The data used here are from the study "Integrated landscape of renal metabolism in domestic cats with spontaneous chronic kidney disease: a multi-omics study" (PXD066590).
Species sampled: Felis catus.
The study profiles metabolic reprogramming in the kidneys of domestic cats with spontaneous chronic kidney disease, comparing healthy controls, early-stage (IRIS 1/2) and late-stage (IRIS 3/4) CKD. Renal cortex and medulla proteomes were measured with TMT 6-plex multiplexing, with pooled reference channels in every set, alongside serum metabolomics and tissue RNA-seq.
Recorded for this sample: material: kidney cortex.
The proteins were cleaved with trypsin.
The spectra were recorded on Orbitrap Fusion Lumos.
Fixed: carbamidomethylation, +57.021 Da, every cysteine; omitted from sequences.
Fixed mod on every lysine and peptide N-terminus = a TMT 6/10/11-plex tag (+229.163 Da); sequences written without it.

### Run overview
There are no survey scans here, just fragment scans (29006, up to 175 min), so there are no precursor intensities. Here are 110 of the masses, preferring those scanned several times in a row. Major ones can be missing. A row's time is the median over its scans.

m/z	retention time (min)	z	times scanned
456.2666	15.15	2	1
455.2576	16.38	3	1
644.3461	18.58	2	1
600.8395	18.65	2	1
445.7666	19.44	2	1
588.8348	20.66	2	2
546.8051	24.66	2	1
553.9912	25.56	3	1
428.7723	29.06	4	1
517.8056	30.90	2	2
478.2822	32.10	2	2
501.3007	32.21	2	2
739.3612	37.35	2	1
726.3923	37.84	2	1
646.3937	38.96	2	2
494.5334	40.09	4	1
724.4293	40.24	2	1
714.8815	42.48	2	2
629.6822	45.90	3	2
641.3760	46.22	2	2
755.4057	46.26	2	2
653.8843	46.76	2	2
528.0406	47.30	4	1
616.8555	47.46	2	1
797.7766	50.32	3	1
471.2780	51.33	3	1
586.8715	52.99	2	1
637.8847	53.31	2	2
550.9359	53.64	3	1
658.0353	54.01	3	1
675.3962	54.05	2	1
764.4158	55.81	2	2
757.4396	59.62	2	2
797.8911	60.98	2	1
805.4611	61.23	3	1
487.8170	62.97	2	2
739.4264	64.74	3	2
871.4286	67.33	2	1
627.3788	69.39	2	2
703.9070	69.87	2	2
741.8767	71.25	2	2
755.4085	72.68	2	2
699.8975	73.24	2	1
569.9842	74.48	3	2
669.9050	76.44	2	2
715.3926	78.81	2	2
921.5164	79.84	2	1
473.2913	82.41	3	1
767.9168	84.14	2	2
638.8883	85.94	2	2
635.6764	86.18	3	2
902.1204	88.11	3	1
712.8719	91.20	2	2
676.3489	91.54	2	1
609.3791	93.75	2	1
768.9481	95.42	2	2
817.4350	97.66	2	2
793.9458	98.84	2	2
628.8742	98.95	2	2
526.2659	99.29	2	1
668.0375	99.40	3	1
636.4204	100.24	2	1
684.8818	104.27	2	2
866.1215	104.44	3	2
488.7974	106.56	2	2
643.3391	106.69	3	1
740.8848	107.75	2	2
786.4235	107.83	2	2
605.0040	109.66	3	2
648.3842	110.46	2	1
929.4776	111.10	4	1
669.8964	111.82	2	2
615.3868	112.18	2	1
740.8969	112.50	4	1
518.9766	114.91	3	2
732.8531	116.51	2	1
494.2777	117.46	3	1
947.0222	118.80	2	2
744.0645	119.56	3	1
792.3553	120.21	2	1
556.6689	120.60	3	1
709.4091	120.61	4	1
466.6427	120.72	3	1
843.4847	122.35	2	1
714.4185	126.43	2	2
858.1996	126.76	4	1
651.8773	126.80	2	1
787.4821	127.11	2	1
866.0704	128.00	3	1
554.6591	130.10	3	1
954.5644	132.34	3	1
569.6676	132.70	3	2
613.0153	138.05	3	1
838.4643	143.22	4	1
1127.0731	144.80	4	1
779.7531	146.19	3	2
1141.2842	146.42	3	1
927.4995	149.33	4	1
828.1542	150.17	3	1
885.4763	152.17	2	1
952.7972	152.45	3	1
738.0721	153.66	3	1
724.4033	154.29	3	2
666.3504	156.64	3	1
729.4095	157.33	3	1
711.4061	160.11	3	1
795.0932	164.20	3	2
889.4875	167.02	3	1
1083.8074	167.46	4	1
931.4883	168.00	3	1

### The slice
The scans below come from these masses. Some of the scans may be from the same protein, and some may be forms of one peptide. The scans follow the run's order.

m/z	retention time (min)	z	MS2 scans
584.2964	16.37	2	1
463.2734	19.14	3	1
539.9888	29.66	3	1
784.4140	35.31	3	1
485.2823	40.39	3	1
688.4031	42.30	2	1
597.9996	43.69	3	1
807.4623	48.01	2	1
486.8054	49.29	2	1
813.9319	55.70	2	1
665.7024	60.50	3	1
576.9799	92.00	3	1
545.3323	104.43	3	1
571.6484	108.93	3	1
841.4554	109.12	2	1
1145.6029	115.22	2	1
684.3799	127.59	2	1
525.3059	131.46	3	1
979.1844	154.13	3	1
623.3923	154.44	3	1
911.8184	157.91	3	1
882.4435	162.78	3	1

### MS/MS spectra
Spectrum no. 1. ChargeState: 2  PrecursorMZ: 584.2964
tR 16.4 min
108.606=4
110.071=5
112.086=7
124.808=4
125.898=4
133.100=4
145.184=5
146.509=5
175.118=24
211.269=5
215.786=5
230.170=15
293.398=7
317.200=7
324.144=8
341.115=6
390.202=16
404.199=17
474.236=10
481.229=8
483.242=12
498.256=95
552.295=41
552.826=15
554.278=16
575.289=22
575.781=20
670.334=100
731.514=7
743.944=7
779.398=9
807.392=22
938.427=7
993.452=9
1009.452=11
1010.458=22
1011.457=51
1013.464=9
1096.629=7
Putative peptide: STHDHWR [0.65]
Assigned peaks: [(175.118, "y1+"), (498.256, "y3+"), (317.200, "b1+"), (670.334, "b4+"), (807.392, "b5+"), (404.199, "b5++"), (481.229, "y3-NH3+"), (779.398, "a5+"), (575.289, "precursor-H2O++"), (575.781, "precursor-NH3++"), (324.144, "internal-HW"), (110.071, "H immonium"), (112.086, "R-NH3 immonium"), (230.170, "tag ion")]

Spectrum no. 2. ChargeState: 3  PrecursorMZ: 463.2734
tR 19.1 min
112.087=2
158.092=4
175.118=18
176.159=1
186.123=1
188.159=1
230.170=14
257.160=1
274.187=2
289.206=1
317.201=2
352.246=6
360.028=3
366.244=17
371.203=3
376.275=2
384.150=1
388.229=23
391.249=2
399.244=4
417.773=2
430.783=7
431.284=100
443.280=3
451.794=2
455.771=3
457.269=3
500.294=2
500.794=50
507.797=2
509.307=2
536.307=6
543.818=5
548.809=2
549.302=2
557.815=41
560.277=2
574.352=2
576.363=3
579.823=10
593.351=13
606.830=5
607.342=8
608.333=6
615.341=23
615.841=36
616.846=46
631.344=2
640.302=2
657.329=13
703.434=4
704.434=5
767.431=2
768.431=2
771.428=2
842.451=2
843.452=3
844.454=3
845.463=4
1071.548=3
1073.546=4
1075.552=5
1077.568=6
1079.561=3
Putative peptide: SGKPGDNVR [0.99]
Assigned peaks: [(175.118, "y1+"), (274.187, "y2+"), (388.229, "y3+"), (560.277, "y5+"), (657.329, "y6+"), (507.797, "y7++"), (536.307, "y8++"), (317.201, "b1+"), (366.244, "b3++"), (443.280, "b5++"), (500.794, "b6++"), (557.815, "b7++"), (158.092, "y1-NH3+"), (257.160, "y2-NH3+"), (371.203, "y3-NH3+"), (640.302, "y6-NH3+"), (548.809, "b7-H2O++"), (549.302, "b7-NH3++"), (289.206, "a1+"), (457.269, "precursor-H2O+++"), (384.150, "internal-PGDN"), (112.087, "R-NH3 immonium"), (230.170, "tag ion")]

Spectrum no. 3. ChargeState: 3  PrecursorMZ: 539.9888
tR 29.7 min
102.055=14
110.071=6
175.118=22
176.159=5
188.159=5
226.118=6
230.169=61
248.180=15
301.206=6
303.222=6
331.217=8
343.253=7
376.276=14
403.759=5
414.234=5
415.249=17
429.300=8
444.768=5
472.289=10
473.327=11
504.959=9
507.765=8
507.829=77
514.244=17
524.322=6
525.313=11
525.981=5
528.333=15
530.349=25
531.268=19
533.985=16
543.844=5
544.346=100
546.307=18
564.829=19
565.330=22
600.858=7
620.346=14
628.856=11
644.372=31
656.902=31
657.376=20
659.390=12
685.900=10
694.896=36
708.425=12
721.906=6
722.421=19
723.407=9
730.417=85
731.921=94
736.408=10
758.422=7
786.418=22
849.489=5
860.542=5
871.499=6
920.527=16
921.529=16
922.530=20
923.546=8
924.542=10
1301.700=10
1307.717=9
Putative peptide: TSGALAKPQMR [0.99]
Assigned peaks: [(175.118, "y1+"), (531.268, "y4+"), (444.768, "y5++"), (600.858, "y9++"), (644.372, "y10++"), (331.217, "b1+"), (546.307, "b4+"), (659.390, "b5+"), (544.346, "b7++"), (656.902, "b9++"), (722.421, "b10++"), (514.244, "y4-NH3+"), (871.499, "y5-NH3+"), (303.222, "a1+"), (533.985, "precursor-H2O+++"), (230.169, "tag ion")]

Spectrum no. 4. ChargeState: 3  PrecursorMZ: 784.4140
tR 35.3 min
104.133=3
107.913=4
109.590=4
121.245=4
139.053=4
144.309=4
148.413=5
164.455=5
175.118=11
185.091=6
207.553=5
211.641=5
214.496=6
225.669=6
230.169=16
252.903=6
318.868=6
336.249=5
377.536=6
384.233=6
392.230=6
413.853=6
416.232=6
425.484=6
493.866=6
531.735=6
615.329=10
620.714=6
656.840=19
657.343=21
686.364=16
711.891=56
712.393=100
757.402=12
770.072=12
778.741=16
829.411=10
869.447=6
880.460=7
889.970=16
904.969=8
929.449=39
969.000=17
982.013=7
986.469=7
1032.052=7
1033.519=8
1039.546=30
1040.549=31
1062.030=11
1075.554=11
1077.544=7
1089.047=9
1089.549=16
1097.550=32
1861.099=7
Putative peptide: GEGAAAAGDGLGRPLGPTPSQSR [0.90]
Assigned peaks: [(175.118, "y1+"), (829.411, "y8+"), (1039.546, "y10+"), (711.891, "y14++"), (416.232, "b2+"), (615.329, "b5+"), (686.364, "b6+"), (757.402, "b7+"), (929.449, "b9+"), (986.469, "b10+"), (656.840, "b13++"), (1089.047, "b22++"), (880.460, "b18-H2O++"), (778.741, "precursor-NH3+++"), (384.233, "internal-GLGR"), (230.169, "tag ion"), (657.343, "b13++ isotope"), (1040.549, "y10+ isotope"), (1089.549, "b22++ isotope")]

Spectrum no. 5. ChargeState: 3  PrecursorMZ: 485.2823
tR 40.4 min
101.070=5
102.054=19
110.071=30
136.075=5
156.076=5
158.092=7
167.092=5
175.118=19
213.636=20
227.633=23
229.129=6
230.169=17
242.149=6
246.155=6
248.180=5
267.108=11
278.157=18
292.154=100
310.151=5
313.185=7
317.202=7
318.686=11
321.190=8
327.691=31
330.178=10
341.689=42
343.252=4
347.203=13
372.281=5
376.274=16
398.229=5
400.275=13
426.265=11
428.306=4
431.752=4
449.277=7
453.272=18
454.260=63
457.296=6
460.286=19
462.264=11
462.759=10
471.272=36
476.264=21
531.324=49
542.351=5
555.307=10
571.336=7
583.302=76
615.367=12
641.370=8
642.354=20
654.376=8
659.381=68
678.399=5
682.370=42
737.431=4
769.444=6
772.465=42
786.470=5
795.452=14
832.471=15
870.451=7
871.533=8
Putative peptide: SHEVIQALTAR [0.99]
Assigned peaks: [(175.118, "y1+"), (246.155, "y2+"), (347.203, "y3+"), (460.286, "y4+"), (531.324, "y5+"), (659.381, "y6+"), (772.465, "y7+"), (871.533, "y8+"), (317.202, "b1+"), (454.260, "b2+"), (227.633, "b2++"), (583.302, "b3+"), (292.154, "b3++"), (682.370, "b4+"), (341.689, "b4++"), (795.452, "b5+"), (398.229, "b5++"), (462.264, "b6++"), (158.092, "y1-NH3+"), (229.129, "y2-NH3+"), (330.178, "y3-NH3+"), (641.370, "y6-H2O+"), (642.354, "y6-NH3+"), (321.190, "y6-H2O++"), (426.265, "a2+"), (555.307, "a3+"), (654.376, "a4+"), (242.149, "internal-IQ"), (267.108, "internal-HE"), (313.185, "internal-IQA"), (101.070, "Q immonium"), (102.054, "E immonium"), (110.071, "H immonium"), (230.169, "tag ion")]

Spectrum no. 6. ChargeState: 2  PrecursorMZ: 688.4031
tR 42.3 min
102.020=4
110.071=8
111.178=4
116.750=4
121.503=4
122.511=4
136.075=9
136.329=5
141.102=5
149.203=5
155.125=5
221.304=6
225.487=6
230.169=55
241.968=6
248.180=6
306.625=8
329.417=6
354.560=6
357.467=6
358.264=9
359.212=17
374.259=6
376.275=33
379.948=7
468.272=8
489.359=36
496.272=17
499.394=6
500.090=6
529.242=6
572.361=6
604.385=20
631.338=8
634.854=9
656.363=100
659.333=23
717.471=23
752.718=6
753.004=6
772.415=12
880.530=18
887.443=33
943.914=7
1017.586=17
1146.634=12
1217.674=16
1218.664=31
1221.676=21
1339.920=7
Putative peptide: Q[+0.9840]HYIDLK [0.99]
Assigned peaks: [(376.275, "y1+"), (489.359, "y2+"), (604.385, "y3+"), (717.471, "y4+"), (880.530, "y5+"), (1017.586, "y6+"), (359.212, "b1+"), (496.272, "b2+"), (659.333, "b3+"), (772.415, "b4+"), (887.443, "b5+"), (358.264, "y1-H2O+"), (468.272, "a2+"), (631.338, "a3+"), (529.242, "internal-HYID"), (110.071, "H immonium"), (136.075, "Y immonium"), (230.169, "tag ion")]

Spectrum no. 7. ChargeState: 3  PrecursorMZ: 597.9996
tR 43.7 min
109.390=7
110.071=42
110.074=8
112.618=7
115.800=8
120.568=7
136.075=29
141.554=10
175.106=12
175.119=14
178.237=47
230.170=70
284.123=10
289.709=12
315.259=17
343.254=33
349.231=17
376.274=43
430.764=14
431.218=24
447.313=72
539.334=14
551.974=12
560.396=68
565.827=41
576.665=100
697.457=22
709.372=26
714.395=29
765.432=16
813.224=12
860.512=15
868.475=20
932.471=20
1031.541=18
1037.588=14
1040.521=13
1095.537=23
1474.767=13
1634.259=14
Putative peptide: GIGEQM[+15.9949]AYHLAK [0.98]
Assigned peaks: [(376.274, "y1+"), (447.313, "y2+"), (560.396, "y3+"), (697.457, "y4+"), (349.231, "y4++"), (860.512, "y5+"), (430.764, "y5++"), (714.395, "b5+"), (932.471, "b7+"), (1095.537, "b8+"), (868.475, "b7-CH4SO+"), (1031.541, "b8-CH4SO+"), (576.665, "precursor-CH4SO+++"), (110.071, "H immonium"), (136.075, "Y immonium"), (230.170, "tag ion")]

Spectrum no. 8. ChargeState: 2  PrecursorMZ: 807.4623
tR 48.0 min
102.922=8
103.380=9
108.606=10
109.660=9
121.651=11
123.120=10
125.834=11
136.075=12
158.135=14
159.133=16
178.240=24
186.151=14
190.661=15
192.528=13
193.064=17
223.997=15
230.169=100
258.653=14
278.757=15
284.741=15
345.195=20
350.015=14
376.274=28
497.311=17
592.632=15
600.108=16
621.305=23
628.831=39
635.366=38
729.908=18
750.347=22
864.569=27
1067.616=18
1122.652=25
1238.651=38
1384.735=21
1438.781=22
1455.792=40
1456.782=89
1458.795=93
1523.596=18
Putative peptide: DFEEMKK [0.98]
Assigned peaks: [(376.274, "y1+"), (864.569, "y3+"), (497.311, "y4++"), (1122.652, "y5+"), (635.366, "y6++"), (345.195, "b1+"), (621.305, "b3+"), (750.347, "b4+"), (1238.651, "b6+"), (230.169, "tag ion")]

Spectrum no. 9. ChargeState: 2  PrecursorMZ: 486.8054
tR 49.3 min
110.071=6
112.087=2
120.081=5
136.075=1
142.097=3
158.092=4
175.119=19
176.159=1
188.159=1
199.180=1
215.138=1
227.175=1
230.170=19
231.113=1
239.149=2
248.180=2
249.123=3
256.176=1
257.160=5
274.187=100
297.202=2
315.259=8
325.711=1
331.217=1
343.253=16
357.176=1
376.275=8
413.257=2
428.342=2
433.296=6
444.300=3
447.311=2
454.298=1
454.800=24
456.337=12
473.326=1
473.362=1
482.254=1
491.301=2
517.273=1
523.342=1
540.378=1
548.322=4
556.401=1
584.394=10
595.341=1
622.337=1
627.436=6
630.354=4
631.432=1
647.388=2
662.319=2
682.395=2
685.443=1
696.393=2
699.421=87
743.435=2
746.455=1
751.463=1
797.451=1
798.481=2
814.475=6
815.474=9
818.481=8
Putative peptide: none found

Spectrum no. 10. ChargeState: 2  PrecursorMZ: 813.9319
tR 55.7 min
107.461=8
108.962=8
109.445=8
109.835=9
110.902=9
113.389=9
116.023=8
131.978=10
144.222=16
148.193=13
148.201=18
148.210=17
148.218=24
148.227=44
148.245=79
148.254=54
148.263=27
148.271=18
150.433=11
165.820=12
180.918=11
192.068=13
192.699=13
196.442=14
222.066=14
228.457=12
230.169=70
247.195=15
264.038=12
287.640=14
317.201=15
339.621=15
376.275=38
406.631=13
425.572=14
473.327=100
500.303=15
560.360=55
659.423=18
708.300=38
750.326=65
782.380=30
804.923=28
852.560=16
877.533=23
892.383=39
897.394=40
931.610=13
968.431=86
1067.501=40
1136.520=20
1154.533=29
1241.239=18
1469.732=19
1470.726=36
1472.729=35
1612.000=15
Putative peptide: STGCDFAVSPK [0.99]
Assigned peaks: [(376.275, "y1+"), (473.327, "y2+"), (560.360, "y3+"), (659.423, "y4+"), (877.533, "y6+"), (317.201, "b1+"), (750.326, "b5+"), (897.394, "b6+"), (968.431, "b7+"), (1067.501, "b8+"), (1154.533, "b9+"), (1136.520, "b9-H2O+"), (804.923, "precursor-H2O++"), (230.169, "tag ion")]

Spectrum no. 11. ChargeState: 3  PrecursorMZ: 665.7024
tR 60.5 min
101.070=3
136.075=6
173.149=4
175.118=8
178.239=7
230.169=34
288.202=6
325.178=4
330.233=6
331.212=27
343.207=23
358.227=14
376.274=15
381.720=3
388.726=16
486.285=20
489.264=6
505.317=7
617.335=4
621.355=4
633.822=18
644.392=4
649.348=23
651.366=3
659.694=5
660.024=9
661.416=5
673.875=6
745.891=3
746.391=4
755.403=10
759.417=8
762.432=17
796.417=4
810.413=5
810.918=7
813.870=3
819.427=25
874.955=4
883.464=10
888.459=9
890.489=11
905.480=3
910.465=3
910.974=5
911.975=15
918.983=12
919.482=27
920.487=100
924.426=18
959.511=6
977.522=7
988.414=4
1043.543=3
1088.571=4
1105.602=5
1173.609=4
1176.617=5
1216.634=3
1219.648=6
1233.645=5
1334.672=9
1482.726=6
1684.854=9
Putative peptide: QQYLQSIEDREK [0.99]
Assigned peaks: [(376.274, "y1+"), (505.317, "y2+"), (661.416, "y3+"), (331.212, "y3++"), (388.726, "y4++"), (905.480, "y5+"), (1105.602, "y7+"), (617.335, "y8++"), (673.875, "y9++"), (755.403, "y10++"), (358.227, "b1+"), (486.285, "b2+"), (649.348, "b3+"), (762.432, "b4+"), (890.489, "b5+"), (977.522, "b6+"), (1219.648, "b8+"), (1334.672, "b9+"), (745.891, "b10++"), (810.413, "b11++"), (644.392, "y3-NH3+"), (759.417, "y4-NH3+"), (888.459, "y5-NH3+"), (1088.571, "y7-NH3+"), (1216.634, "y8-NH3+"), (810.918, "y11-NH3++"), (959.511, "b6-H2O+"), (330.233, "a1+"), (621.355, "a3+"), (659.694, "precursor-H2O+++"), (660.024, "precursor-NH3+++"), (101.070, "Q immonium"), (136.075, "Y immonium"), (230.169, "tag ion"), (746.391, "b10++ isotope")]

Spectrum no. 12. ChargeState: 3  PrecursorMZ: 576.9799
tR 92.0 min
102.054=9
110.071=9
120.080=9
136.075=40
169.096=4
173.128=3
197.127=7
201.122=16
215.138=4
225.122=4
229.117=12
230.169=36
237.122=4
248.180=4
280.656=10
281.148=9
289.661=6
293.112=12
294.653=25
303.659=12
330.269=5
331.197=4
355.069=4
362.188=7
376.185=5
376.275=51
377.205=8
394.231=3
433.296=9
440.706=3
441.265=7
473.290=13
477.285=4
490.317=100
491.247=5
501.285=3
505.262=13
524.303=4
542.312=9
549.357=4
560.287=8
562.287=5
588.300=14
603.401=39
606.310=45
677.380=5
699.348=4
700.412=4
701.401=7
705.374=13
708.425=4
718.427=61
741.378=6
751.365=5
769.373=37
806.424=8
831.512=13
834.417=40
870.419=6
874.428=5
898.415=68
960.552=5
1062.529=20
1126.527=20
Putative peptide: M[+15.9949]QTYEIDLNK [0.99]
Assigned peaks: [(376.275, "y1+"), (490.317, "y2+"), (603.401, "y3+"), (718.427, "y4+"), (831.512, "y5+"), (960.552, "y6+"), (377.205, "b1+"), (505.262, "b2+"), (606.310, "b3+"), (769.373, "b4+"), (898.415, "b5+"), (1126.527, "b7+"), (473.290, "y2-NH3+"), (700.412, "y4-H2O+"), (701.401, "y4-NH3+"), (441.265, "b2-CH4SO+"), (542.312, "b3-CH4SO+"), (588.300, "b3-H2O+"), (705.374, "b4-CH4SO+"), (751.365, "b4-H2O+"), (834.417, "b5-CH4SO+"), (1062.529, "b7-CH4SO+"), (741.378, "a4+"), (870.419, "a5+"), (201.122, "internal-ID-CO"), (229.117, "internal-ID"), (293.112, "internal-YE"), (102.054, "E immonium"), (136.075, "Y immonium"), (230.169, "tag ion")]

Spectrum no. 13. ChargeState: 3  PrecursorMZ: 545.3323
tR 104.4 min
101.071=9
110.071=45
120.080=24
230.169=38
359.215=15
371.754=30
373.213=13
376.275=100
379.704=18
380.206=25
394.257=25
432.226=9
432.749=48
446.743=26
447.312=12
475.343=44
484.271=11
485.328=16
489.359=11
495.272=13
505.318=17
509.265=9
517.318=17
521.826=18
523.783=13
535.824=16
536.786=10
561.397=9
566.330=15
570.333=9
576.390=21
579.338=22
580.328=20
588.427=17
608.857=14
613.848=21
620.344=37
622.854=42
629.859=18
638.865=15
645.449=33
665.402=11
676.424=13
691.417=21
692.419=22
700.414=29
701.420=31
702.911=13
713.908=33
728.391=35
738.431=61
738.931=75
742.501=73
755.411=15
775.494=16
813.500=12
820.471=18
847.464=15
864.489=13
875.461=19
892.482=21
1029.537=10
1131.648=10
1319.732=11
Putative peptide: DRPFFPGLVK [0.99]
Assigned peaks: [(376.275, "y1+"), (475.343, "y2+"), (588.427, "y3+"), (645.449, "y4+"), (742.501, "y5+"), (371.754, "y5++"), (373.213, "b4++"), (892.482, "b5+"), (446.743, "b5++"), (495.272, "b6++"), (523.783, "b7++"), (580.328, "b8++"), (629.859, "b9++"), (484.271, "b2-NH3+"), (728.391, "b4-NH3+"), (875.461, "b5-NH3+"), (1029.537, "b7-NH3+"), (864.489, "a5+"), (120.080, "F immonium"), (230.169, "tag ion")]

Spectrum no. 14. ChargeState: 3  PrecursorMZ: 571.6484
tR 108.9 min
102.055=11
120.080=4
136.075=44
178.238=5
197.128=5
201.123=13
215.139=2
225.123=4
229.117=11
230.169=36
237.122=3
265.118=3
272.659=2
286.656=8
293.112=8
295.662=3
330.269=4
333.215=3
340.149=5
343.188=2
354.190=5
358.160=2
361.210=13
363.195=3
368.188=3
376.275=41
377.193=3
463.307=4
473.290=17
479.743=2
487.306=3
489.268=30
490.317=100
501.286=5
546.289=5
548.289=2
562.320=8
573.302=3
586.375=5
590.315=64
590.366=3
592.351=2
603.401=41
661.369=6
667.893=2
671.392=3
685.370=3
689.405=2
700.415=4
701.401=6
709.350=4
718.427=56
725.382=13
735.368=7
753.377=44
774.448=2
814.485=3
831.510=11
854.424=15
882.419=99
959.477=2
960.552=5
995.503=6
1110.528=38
Against scan 12, this peptide measures about 15.99 Da lighter. Shared peaks include that scan's y1+, y2+, y3+, y4+, y5+ and y6+. Moved by the same mass: scan 12's b1+ to 361.210, b2+ to 489.268, b3+ to 590.315, b4+ to 753.377, b5+ to 882.419.
Putative peptide: MQTYEIDLNK [0.99]
Assigned peaks: [(376.275, "y1+"), (490.317, "y2+"), (603.401, "y3+"), (718.427, "y4+"), (831.510, "y5+"), (960.552, "y6+"), (361.210, "b1+"), (489.268, "b2+"), (590.315, "b3+"), (753.377, "b4+"), (882.419, "b5+"), (995.503, "b6+"), (1110.528, "b7+"), (473.290, "y2-NH3+"), (586.375, "y3-NH3+"), (700.415, "y4-H2O+"), (701.401, "y4-NH3+"), (814.485, "y5-NH3+"), (735.368, "b4-H2O+"), (333.215, "a1+"), (725.382, "a4+"), (854.424, "a5+"), (201.123, "internal-ID-CO"), (229.117, "internal-ID"), (237.122, "internal-TY-CO"), (265.118, "internal-TY"), (293.112, "internal-YE"), (340.149, "internal-EID-H2O"), (358.160, "internal-EID"), (102.055, "E immonium"), (136.075, "Y immonium"), (230.169, "tag ion")]

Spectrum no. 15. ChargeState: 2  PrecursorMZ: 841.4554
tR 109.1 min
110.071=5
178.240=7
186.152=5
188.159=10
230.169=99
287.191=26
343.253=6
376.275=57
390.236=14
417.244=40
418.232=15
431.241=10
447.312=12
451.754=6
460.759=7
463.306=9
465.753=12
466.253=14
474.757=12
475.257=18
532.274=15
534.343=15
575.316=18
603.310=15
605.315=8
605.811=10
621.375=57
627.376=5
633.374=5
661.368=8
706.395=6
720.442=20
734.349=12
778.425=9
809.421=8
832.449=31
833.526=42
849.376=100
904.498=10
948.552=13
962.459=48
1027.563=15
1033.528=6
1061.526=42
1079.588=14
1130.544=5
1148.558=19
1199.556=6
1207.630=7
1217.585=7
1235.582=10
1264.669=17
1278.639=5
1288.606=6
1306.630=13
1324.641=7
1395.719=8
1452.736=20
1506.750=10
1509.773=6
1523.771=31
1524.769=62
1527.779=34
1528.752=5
Putative peptide: GMGGAMDLVSSAK [0.99]
Assigned peaks: [(376.275, "y1+"), (447.312, "y2+"), (534.343, "y3+"), (621.375, "y4+"), (720.442, "y5+"), (833.526, "y6+"), (948.552, "y7+"), (1079.588, "y8+"), (1264.669, "y11+"), (1395.719, "y12+"), (287.191, "b1+"), (418.232, "b2+"), (475.257, "b3+"), (532.274, "b4+"), (603.310, "b5+"), (734.349, "b6+"), (849.376, "b7+"), (962.459, "b8+"), (1061.526, "b9+"), (1148.558, "b10+"), (1235.582, "b11+"), (1306.630, "b12+"), (1130.544, "b10-H2O+"), (1217.585, "b11-H2O+"), (1288.606, "b12-H2O+"), (390.236, "a2+"), (575.316, "a5+"), (1033.528, "a9+"), (1278.639, "a12+"), (832.449, "precursor-H2O++"), (230.169, "tag ion")]

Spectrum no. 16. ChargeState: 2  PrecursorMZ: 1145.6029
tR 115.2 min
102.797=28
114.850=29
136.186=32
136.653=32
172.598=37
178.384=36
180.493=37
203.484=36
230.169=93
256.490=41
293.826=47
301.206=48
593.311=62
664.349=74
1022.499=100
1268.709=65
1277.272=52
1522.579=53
Putative peptide: AYEAQTEPVLEYYQK [0.90]
Assigned peaks: [(1268.709, "y8+"), (301.206, "b1+"), (593.311, "b3+"), (664.349, "b4+"), (1022.499, "b7+"), (230.169, "tag ion")]

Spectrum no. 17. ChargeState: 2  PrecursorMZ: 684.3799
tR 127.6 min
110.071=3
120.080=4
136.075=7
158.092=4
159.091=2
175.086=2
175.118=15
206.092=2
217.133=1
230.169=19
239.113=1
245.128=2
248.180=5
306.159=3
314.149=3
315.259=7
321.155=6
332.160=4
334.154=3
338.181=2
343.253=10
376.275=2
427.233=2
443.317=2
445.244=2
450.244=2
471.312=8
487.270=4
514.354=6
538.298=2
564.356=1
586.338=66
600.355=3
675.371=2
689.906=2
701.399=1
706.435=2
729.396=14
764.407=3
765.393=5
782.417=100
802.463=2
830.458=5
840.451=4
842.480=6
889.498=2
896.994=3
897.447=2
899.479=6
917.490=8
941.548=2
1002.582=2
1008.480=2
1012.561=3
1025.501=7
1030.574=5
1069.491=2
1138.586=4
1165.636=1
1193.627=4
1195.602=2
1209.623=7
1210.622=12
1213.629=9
Putative peptide: LQDPFSLYR [0.99]
Assigned peaks: [(175.118, "y1+"), (338.181, "y2+"), (538.298, "y4+"), (782.417, "y6+"), (897.447, "y7+"), (1025.501, "y8+"), (343.253, "b1+"), (471.312, "b2+"), (586.338, "b3+"), (830.458, "b5+"), (917.490, "b6+"), (1030.574, "b7+"), (1193.627, "b8+"), (158.092, "y1-NH3+"), (321.155, "y2-NH3+"), (764.407, "y6-H2O+"), (765.393, "y6-NH3+"), (1008.480, "y8-NH3+"), (899.479, "b6-H2O+"), (1012.561, "b7-H2O+"), (315.259, "a1+"), (443.317, "a2+"), (802.463, "a5+"), (889.498, "a6+"), (1002.582, "a7+"), (1165.636, "a8+"), (675.371, "precursor-H2O++"), (217.133, "internal-PF-CO"), (245.128, "internal-PF"), (314.149, "internal-PFS-H2O"), (332.160, "internal-PFS"), (445.244, "internal-PFSL"), (120.080, "F immonium"), (136.075, "Y immonium"), (230.169, "tag ion")]

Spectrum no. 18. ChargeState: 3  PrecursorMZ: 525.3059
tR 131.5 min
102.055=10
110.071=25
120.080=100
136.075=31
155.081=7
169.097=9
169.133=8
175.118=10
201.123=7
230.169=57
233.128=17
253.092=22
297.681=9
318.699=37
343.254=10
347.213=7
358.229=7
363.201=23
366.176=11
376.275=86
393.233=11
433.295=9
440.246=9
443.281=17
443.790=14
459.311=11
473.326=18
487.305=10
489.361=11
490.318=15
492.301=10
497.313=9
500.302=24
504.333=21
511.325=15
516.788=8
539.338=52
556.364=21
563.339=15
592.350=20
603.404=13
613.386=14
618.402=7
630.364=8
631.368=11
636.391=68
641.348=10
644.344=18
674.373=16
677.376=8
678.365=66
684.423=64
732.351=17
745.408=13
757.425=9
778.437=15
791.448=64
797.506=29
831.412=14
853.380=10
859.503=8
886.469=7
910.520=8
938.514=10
Putative peptide: YVAN[+0.9840]LFPYK [0.99]
Assigned peaks: [(376.275, "y1+"), (539.338, "y2+"), (636.391, "y3+"), (318.699, "y3++"), (393.233, "b1+"), (492.301, "b2+"), (563.339, "b3+"), (678.365, "b4+"), (791.448, "b5+"), (938.514, "b6+"), (910.520, "a6+"), (120.080, "F immonium"), (136.075, "Y immonium"), (230.169, "tag ion")]

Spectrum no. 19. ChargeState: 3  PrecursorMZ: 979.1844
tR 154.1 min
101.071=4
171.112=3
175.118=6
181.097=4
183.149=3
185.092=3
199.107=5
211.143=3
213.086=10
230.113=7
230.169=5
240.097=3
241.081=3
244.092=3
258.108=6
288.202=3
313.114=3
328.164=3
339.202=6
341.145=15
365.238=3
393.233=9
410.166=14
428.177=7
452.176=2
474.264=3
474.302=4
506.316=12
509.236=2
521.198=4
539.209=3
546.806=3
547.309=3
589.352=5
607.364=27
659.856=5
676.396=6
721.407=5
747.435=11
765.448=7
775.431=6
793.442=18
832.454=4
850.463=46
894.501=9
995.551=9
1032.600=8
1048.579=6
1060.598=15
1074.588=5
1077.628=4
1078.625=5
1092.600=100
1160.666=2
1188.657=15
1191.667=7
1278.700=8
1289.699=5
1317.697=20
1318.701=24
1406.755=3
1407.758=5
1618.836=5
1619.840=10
Putative peptide: YLTWGPLQEPDQSVPTFATTSVLR [0.99]
Assigned peaks: [(175.118, "y1+"), (288.202, "y2+"), (474.302, "y4+"), (676.396, "y6+"), (747.435, "y7+"), (894.501, "y8+"), (995.551, "y9+"), (1092.600, "y10+"), (546.806, "y10++"), (1191.667, "y11+"), (1278.700, "y12+"), (1406.755, "y13+"), (1618.836, "y15+"), (393.233, "b1+"), (506.316, "b2+"), (607.364, "b3+"), (793.442, "b4+"), (850.463, "b5+"), (1060.598, "b7+"), (1188.657, "b8+"), (1317.697, "b9+"), (1074.588, "y10-H2O+"), (589.352, "b3-H2O+"), (775.431, "b4-H2O+"), (832.454, "b5-H2O+"), (365.238, "a1+"), (765.448, "a4+"), (1032.600, "a7+"), (1160.666, "a8+"), (1289.699, "a9+"), (171.112, "internal-PT-CO"), (181.097, "internal-PT-H2O"), (183.149, "internal-PL-CO"), (185.092, "internal-PD-CO"), (199.107, "internal-PT"), (211.143, "internal-PL"), (213.086, "internal-PD"), (230.113, "internal-QE-CO"), (240.097, "internal-QE-H2O"), (244.092, "internal-DQ"), (258.108, "internal-QE"), (339.202, "internal-PLQ"), (341.145, "internal-PDQ"), (428.177, "internal-PDQS"), (101.071, "Q immonium"), (230.169, "tag ion"), (547.309, "y10++ isotope"), (1318.701, "b9+ isotope"), (1407.758, "y13+ isotope")]

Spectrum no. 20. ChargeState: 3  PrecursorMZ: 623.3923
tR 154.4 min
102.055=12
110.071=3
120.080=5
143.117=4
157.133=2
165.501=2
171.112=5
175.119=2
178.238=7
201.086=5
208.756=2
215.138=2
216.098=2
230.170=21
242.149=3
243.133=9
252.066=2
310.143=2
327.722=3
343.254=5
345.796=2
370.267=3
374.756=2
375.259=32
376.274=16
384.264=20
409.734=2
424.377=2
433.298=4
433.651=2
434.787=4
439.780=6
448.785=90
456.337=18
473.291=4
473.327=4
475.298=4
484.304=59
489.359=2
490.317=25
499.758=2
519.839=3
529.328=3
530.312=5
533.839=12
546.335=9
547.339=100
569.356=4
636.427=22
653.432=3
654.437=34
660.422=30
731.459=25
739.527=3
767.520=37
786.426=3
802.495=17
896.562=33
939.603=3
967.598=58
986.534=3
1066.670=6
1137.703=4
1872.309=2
Putative peptide: ILPTLEAVAALGNK [0.99]
Assigned peaks: [(376.274, "y1+"), (490.317, "y2+"), (547.339, "y3+"), (660.422, "y4+"), (731.459, "y5+"), (802.495, "y6+"), (343.254, "b1+"), (456.337, "b2+"), (654.437, "b4+"), (767.520, "b5+"), (896.562, "b6+"), (967.598, "b7+"), (1066.670, "b8+"), (1137.703, "b9+"), (473.291, "y2-NH3+"), (529.328, "y3-H2O+"), (530.312, "y3-NH3+"), (636.427, "b4-H2O+"), (739.527, "a5+"), (939.603, "a7+"), (143.117, "internal-AV-CO"), (171.112, "internal-AV"), (201.086, "internal-EA"), (215.138, "internal-TL"), (242.149, "internal-AVA"), (243.133, "internal-LE"), (102.055, "E immonium"), (230.170, "tag ion")]

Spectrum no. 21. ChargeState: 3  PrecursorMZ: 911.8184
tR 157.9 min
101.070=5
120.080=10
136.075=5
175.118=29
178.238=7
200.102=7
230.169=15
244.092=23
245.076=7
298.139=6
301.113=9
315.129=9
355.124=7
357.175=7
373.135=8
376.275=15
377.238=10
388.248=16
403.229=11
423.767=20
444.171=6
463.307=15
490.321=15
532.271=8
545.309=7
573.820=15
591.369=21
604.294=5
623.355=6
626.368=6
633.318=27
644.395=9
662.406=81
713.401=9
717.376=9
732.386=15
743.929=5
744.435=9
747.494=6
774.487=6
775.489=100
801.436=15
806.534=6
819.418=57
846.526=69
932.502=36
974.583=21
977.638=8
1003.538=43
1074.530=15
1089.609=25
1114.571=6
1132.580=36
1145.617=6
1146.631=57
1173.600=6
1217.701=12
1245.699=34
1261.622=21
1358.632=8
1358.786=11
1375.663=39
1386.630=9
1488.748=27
Putative peptide: FLTALAQDGVINEEALSVTELDR [0.99]
Assigned peaks: [(175.118, "y1+"), (403.229, "y3+"), (532.271, "y4+"), (633.318, "y5+"), (732.386, "y6+"), (819.418, "y7+"), (932.502, "y8+"), (1003.538, "y9+"), (1132.580, "y10+"), (1261.622, "y11+"), (1375.663, "y12+"), (1488.748, "y13+"), (377.238, "b1+"), (490.321, "b2+"), (591.369, "b3+"), (662.406, "b4+"), (775.489, "b5+"), (846.526, "b6+"), (974.583, "b7+"), (1089.609, "b8+"), (1146.631, "b9+"), (1245.699, "b10+"), (1358.786, "b11+"), (1114.571, "y10-H2O+"), (1358.632, "y12-NH3+"), (644.395, "b4-H2O+"), (747.494, "a5+"), (1217.701, "a10+"), (200.102, "internal-AQ"), (244.092, "internal-QD"), (301.113, "internal-QDG"), (315.129, "internal-AQD"), (355.124, "internal-NEE-H2O"), (357.175, "internal-INE"), (373.135, "internal-NEE"), (444.171, "internal-NEEA"), (101.070, "Q immonium"), (120.080, "F immonium"), (230.169, "tag ion")]

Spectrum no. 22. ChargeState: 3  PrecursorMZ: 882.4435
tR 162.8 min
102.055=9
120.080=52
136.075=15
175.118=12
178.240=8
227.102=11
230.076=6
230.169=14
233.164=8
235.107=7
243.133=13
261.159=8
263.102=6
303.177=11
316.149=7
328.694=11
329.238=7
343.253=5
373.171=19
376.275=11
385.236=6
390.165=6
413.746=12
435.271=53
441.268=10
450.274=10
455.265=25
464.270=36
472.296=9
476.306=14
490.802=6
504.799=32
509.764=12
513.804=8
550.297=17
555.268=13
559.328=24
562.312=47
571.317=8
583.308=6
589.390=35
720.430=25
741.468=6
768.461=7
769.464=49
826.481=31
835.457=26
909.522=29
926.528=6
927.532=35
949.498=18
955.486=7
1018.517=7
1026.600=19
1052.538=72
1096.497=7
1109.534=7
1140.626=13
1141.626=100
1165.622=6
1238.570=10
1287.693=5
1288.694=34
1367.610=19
Putative peptide: VFIMDNCEELIPEYLN[+0.9840]FIR [0.99]
Assigned peaks: [(175.118, "y1+"), (435.271, "y3+"), (550.297, "y4+"), (955.486, "y7+"), (1052.538, "y8+"), (1165.622, "y9+"), (329.238, "b1+"), (476.306, "b2+"), (589.390, "b3+"), (720.430, "b4+"), (835.457, "b5+"), (949.498, "b6+"), (1109.534, "b7+"), (1238.570, "b8+"), (1367.610, "b9+"), (390.165, "internal-PEY"), (102.055, "E immonium"), (120.080, "F immonium"), (136.075, "Y immonium"), (230.169, "tag ion")]

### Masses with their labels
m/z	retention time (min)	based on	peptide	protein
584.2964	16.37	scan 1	STHDHWR (uncertain)	PPA1, if the peptide is right
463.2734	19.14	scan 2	SGKPGDNVR	OXCT1
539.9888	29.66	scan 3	TSGALAKPQMR	Cytochrome c oxidase subunit 6C (A0ABI7Y279)
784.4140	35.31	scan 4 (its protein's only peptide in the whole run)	GEGAAAAGDGLGRPLGPTPSQSR	SLC12A2 (rests on one peptide)
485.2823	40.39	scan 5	SHEVIQALTAR	GTPBP3
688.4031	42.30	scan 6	Q[+0.9840]HYIDLK	NME2
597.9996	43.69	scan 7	GIGEQM[+15.9949]AYHLAK	HSD11B1
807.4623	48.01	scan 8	DFEEMKK	Cytochrome c oxidase subunit 6C (A0ABI7Y279)
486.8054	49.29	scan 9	no label	-
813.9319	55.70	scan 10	STGCDFAVSPK	OXCT1
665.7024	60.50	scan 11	QQYLQSIEDREK	SDHB
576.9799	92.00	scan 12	M[+15.9949]QTYEIDLNK	SDHB
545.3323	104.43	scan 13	DRPFFPGLVK	NME2
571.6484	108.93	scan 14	MQTYEIDLNK	SDHB
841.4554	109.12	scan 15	GMGGAMDLVSSAK	OXCT1
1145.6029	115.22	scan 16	AYEAQTEPVLEYYQK	AK3
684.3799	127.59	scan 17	LQDPFSLYR	SDHB
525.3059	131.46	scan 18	YVAN[+0.9840]LFPYK	PPA1
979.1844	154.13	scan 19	YLTWGPLQEPDQSVPTFATTSVLR	IgA constant region (A0A291NGR8)
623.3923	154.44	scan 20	ILPTLEAVAALGNK	ILF2
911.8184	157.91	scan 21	FLTALAQDGVINEEALSVTELDR	PDCD6IP
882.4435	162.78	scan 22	VFIMDNCEELIPEYLN[+0.9840]FIR	HSP90AA1

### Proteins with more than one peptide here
- Scans 2, 10 and 15: 3 peptides of Succinyl-CoA:3-ketoacid-coenzyme A transferase (OXCT1, A0ABI7Z214). These scans cover residues 294-302, 422-434 and 501-511 of its 520 residues.
- Scans 3 and 8: 2 peptides of Cytochrome c oxidase subunit 6C (A0ABI7Y279). These scans cover residues 11-21 and 70-76 of its 84 residues.
- Scans 6 and 13: 2 peptides of Nucleoside diphosphate kinase (NME2, A0ABI7Y4P9). These scans cover residues 50-66 of its 152 residues.
- Scans 11, 12, 14 and 17: 3 peptides of Succinate dehydrogenase [ubiquinone] iron-sulfur subunit, mitochondrial (SDHB, A0ABI7ZAK4). These scans cover residues 59-68, 169-180 and 235-243 of its 296 residues.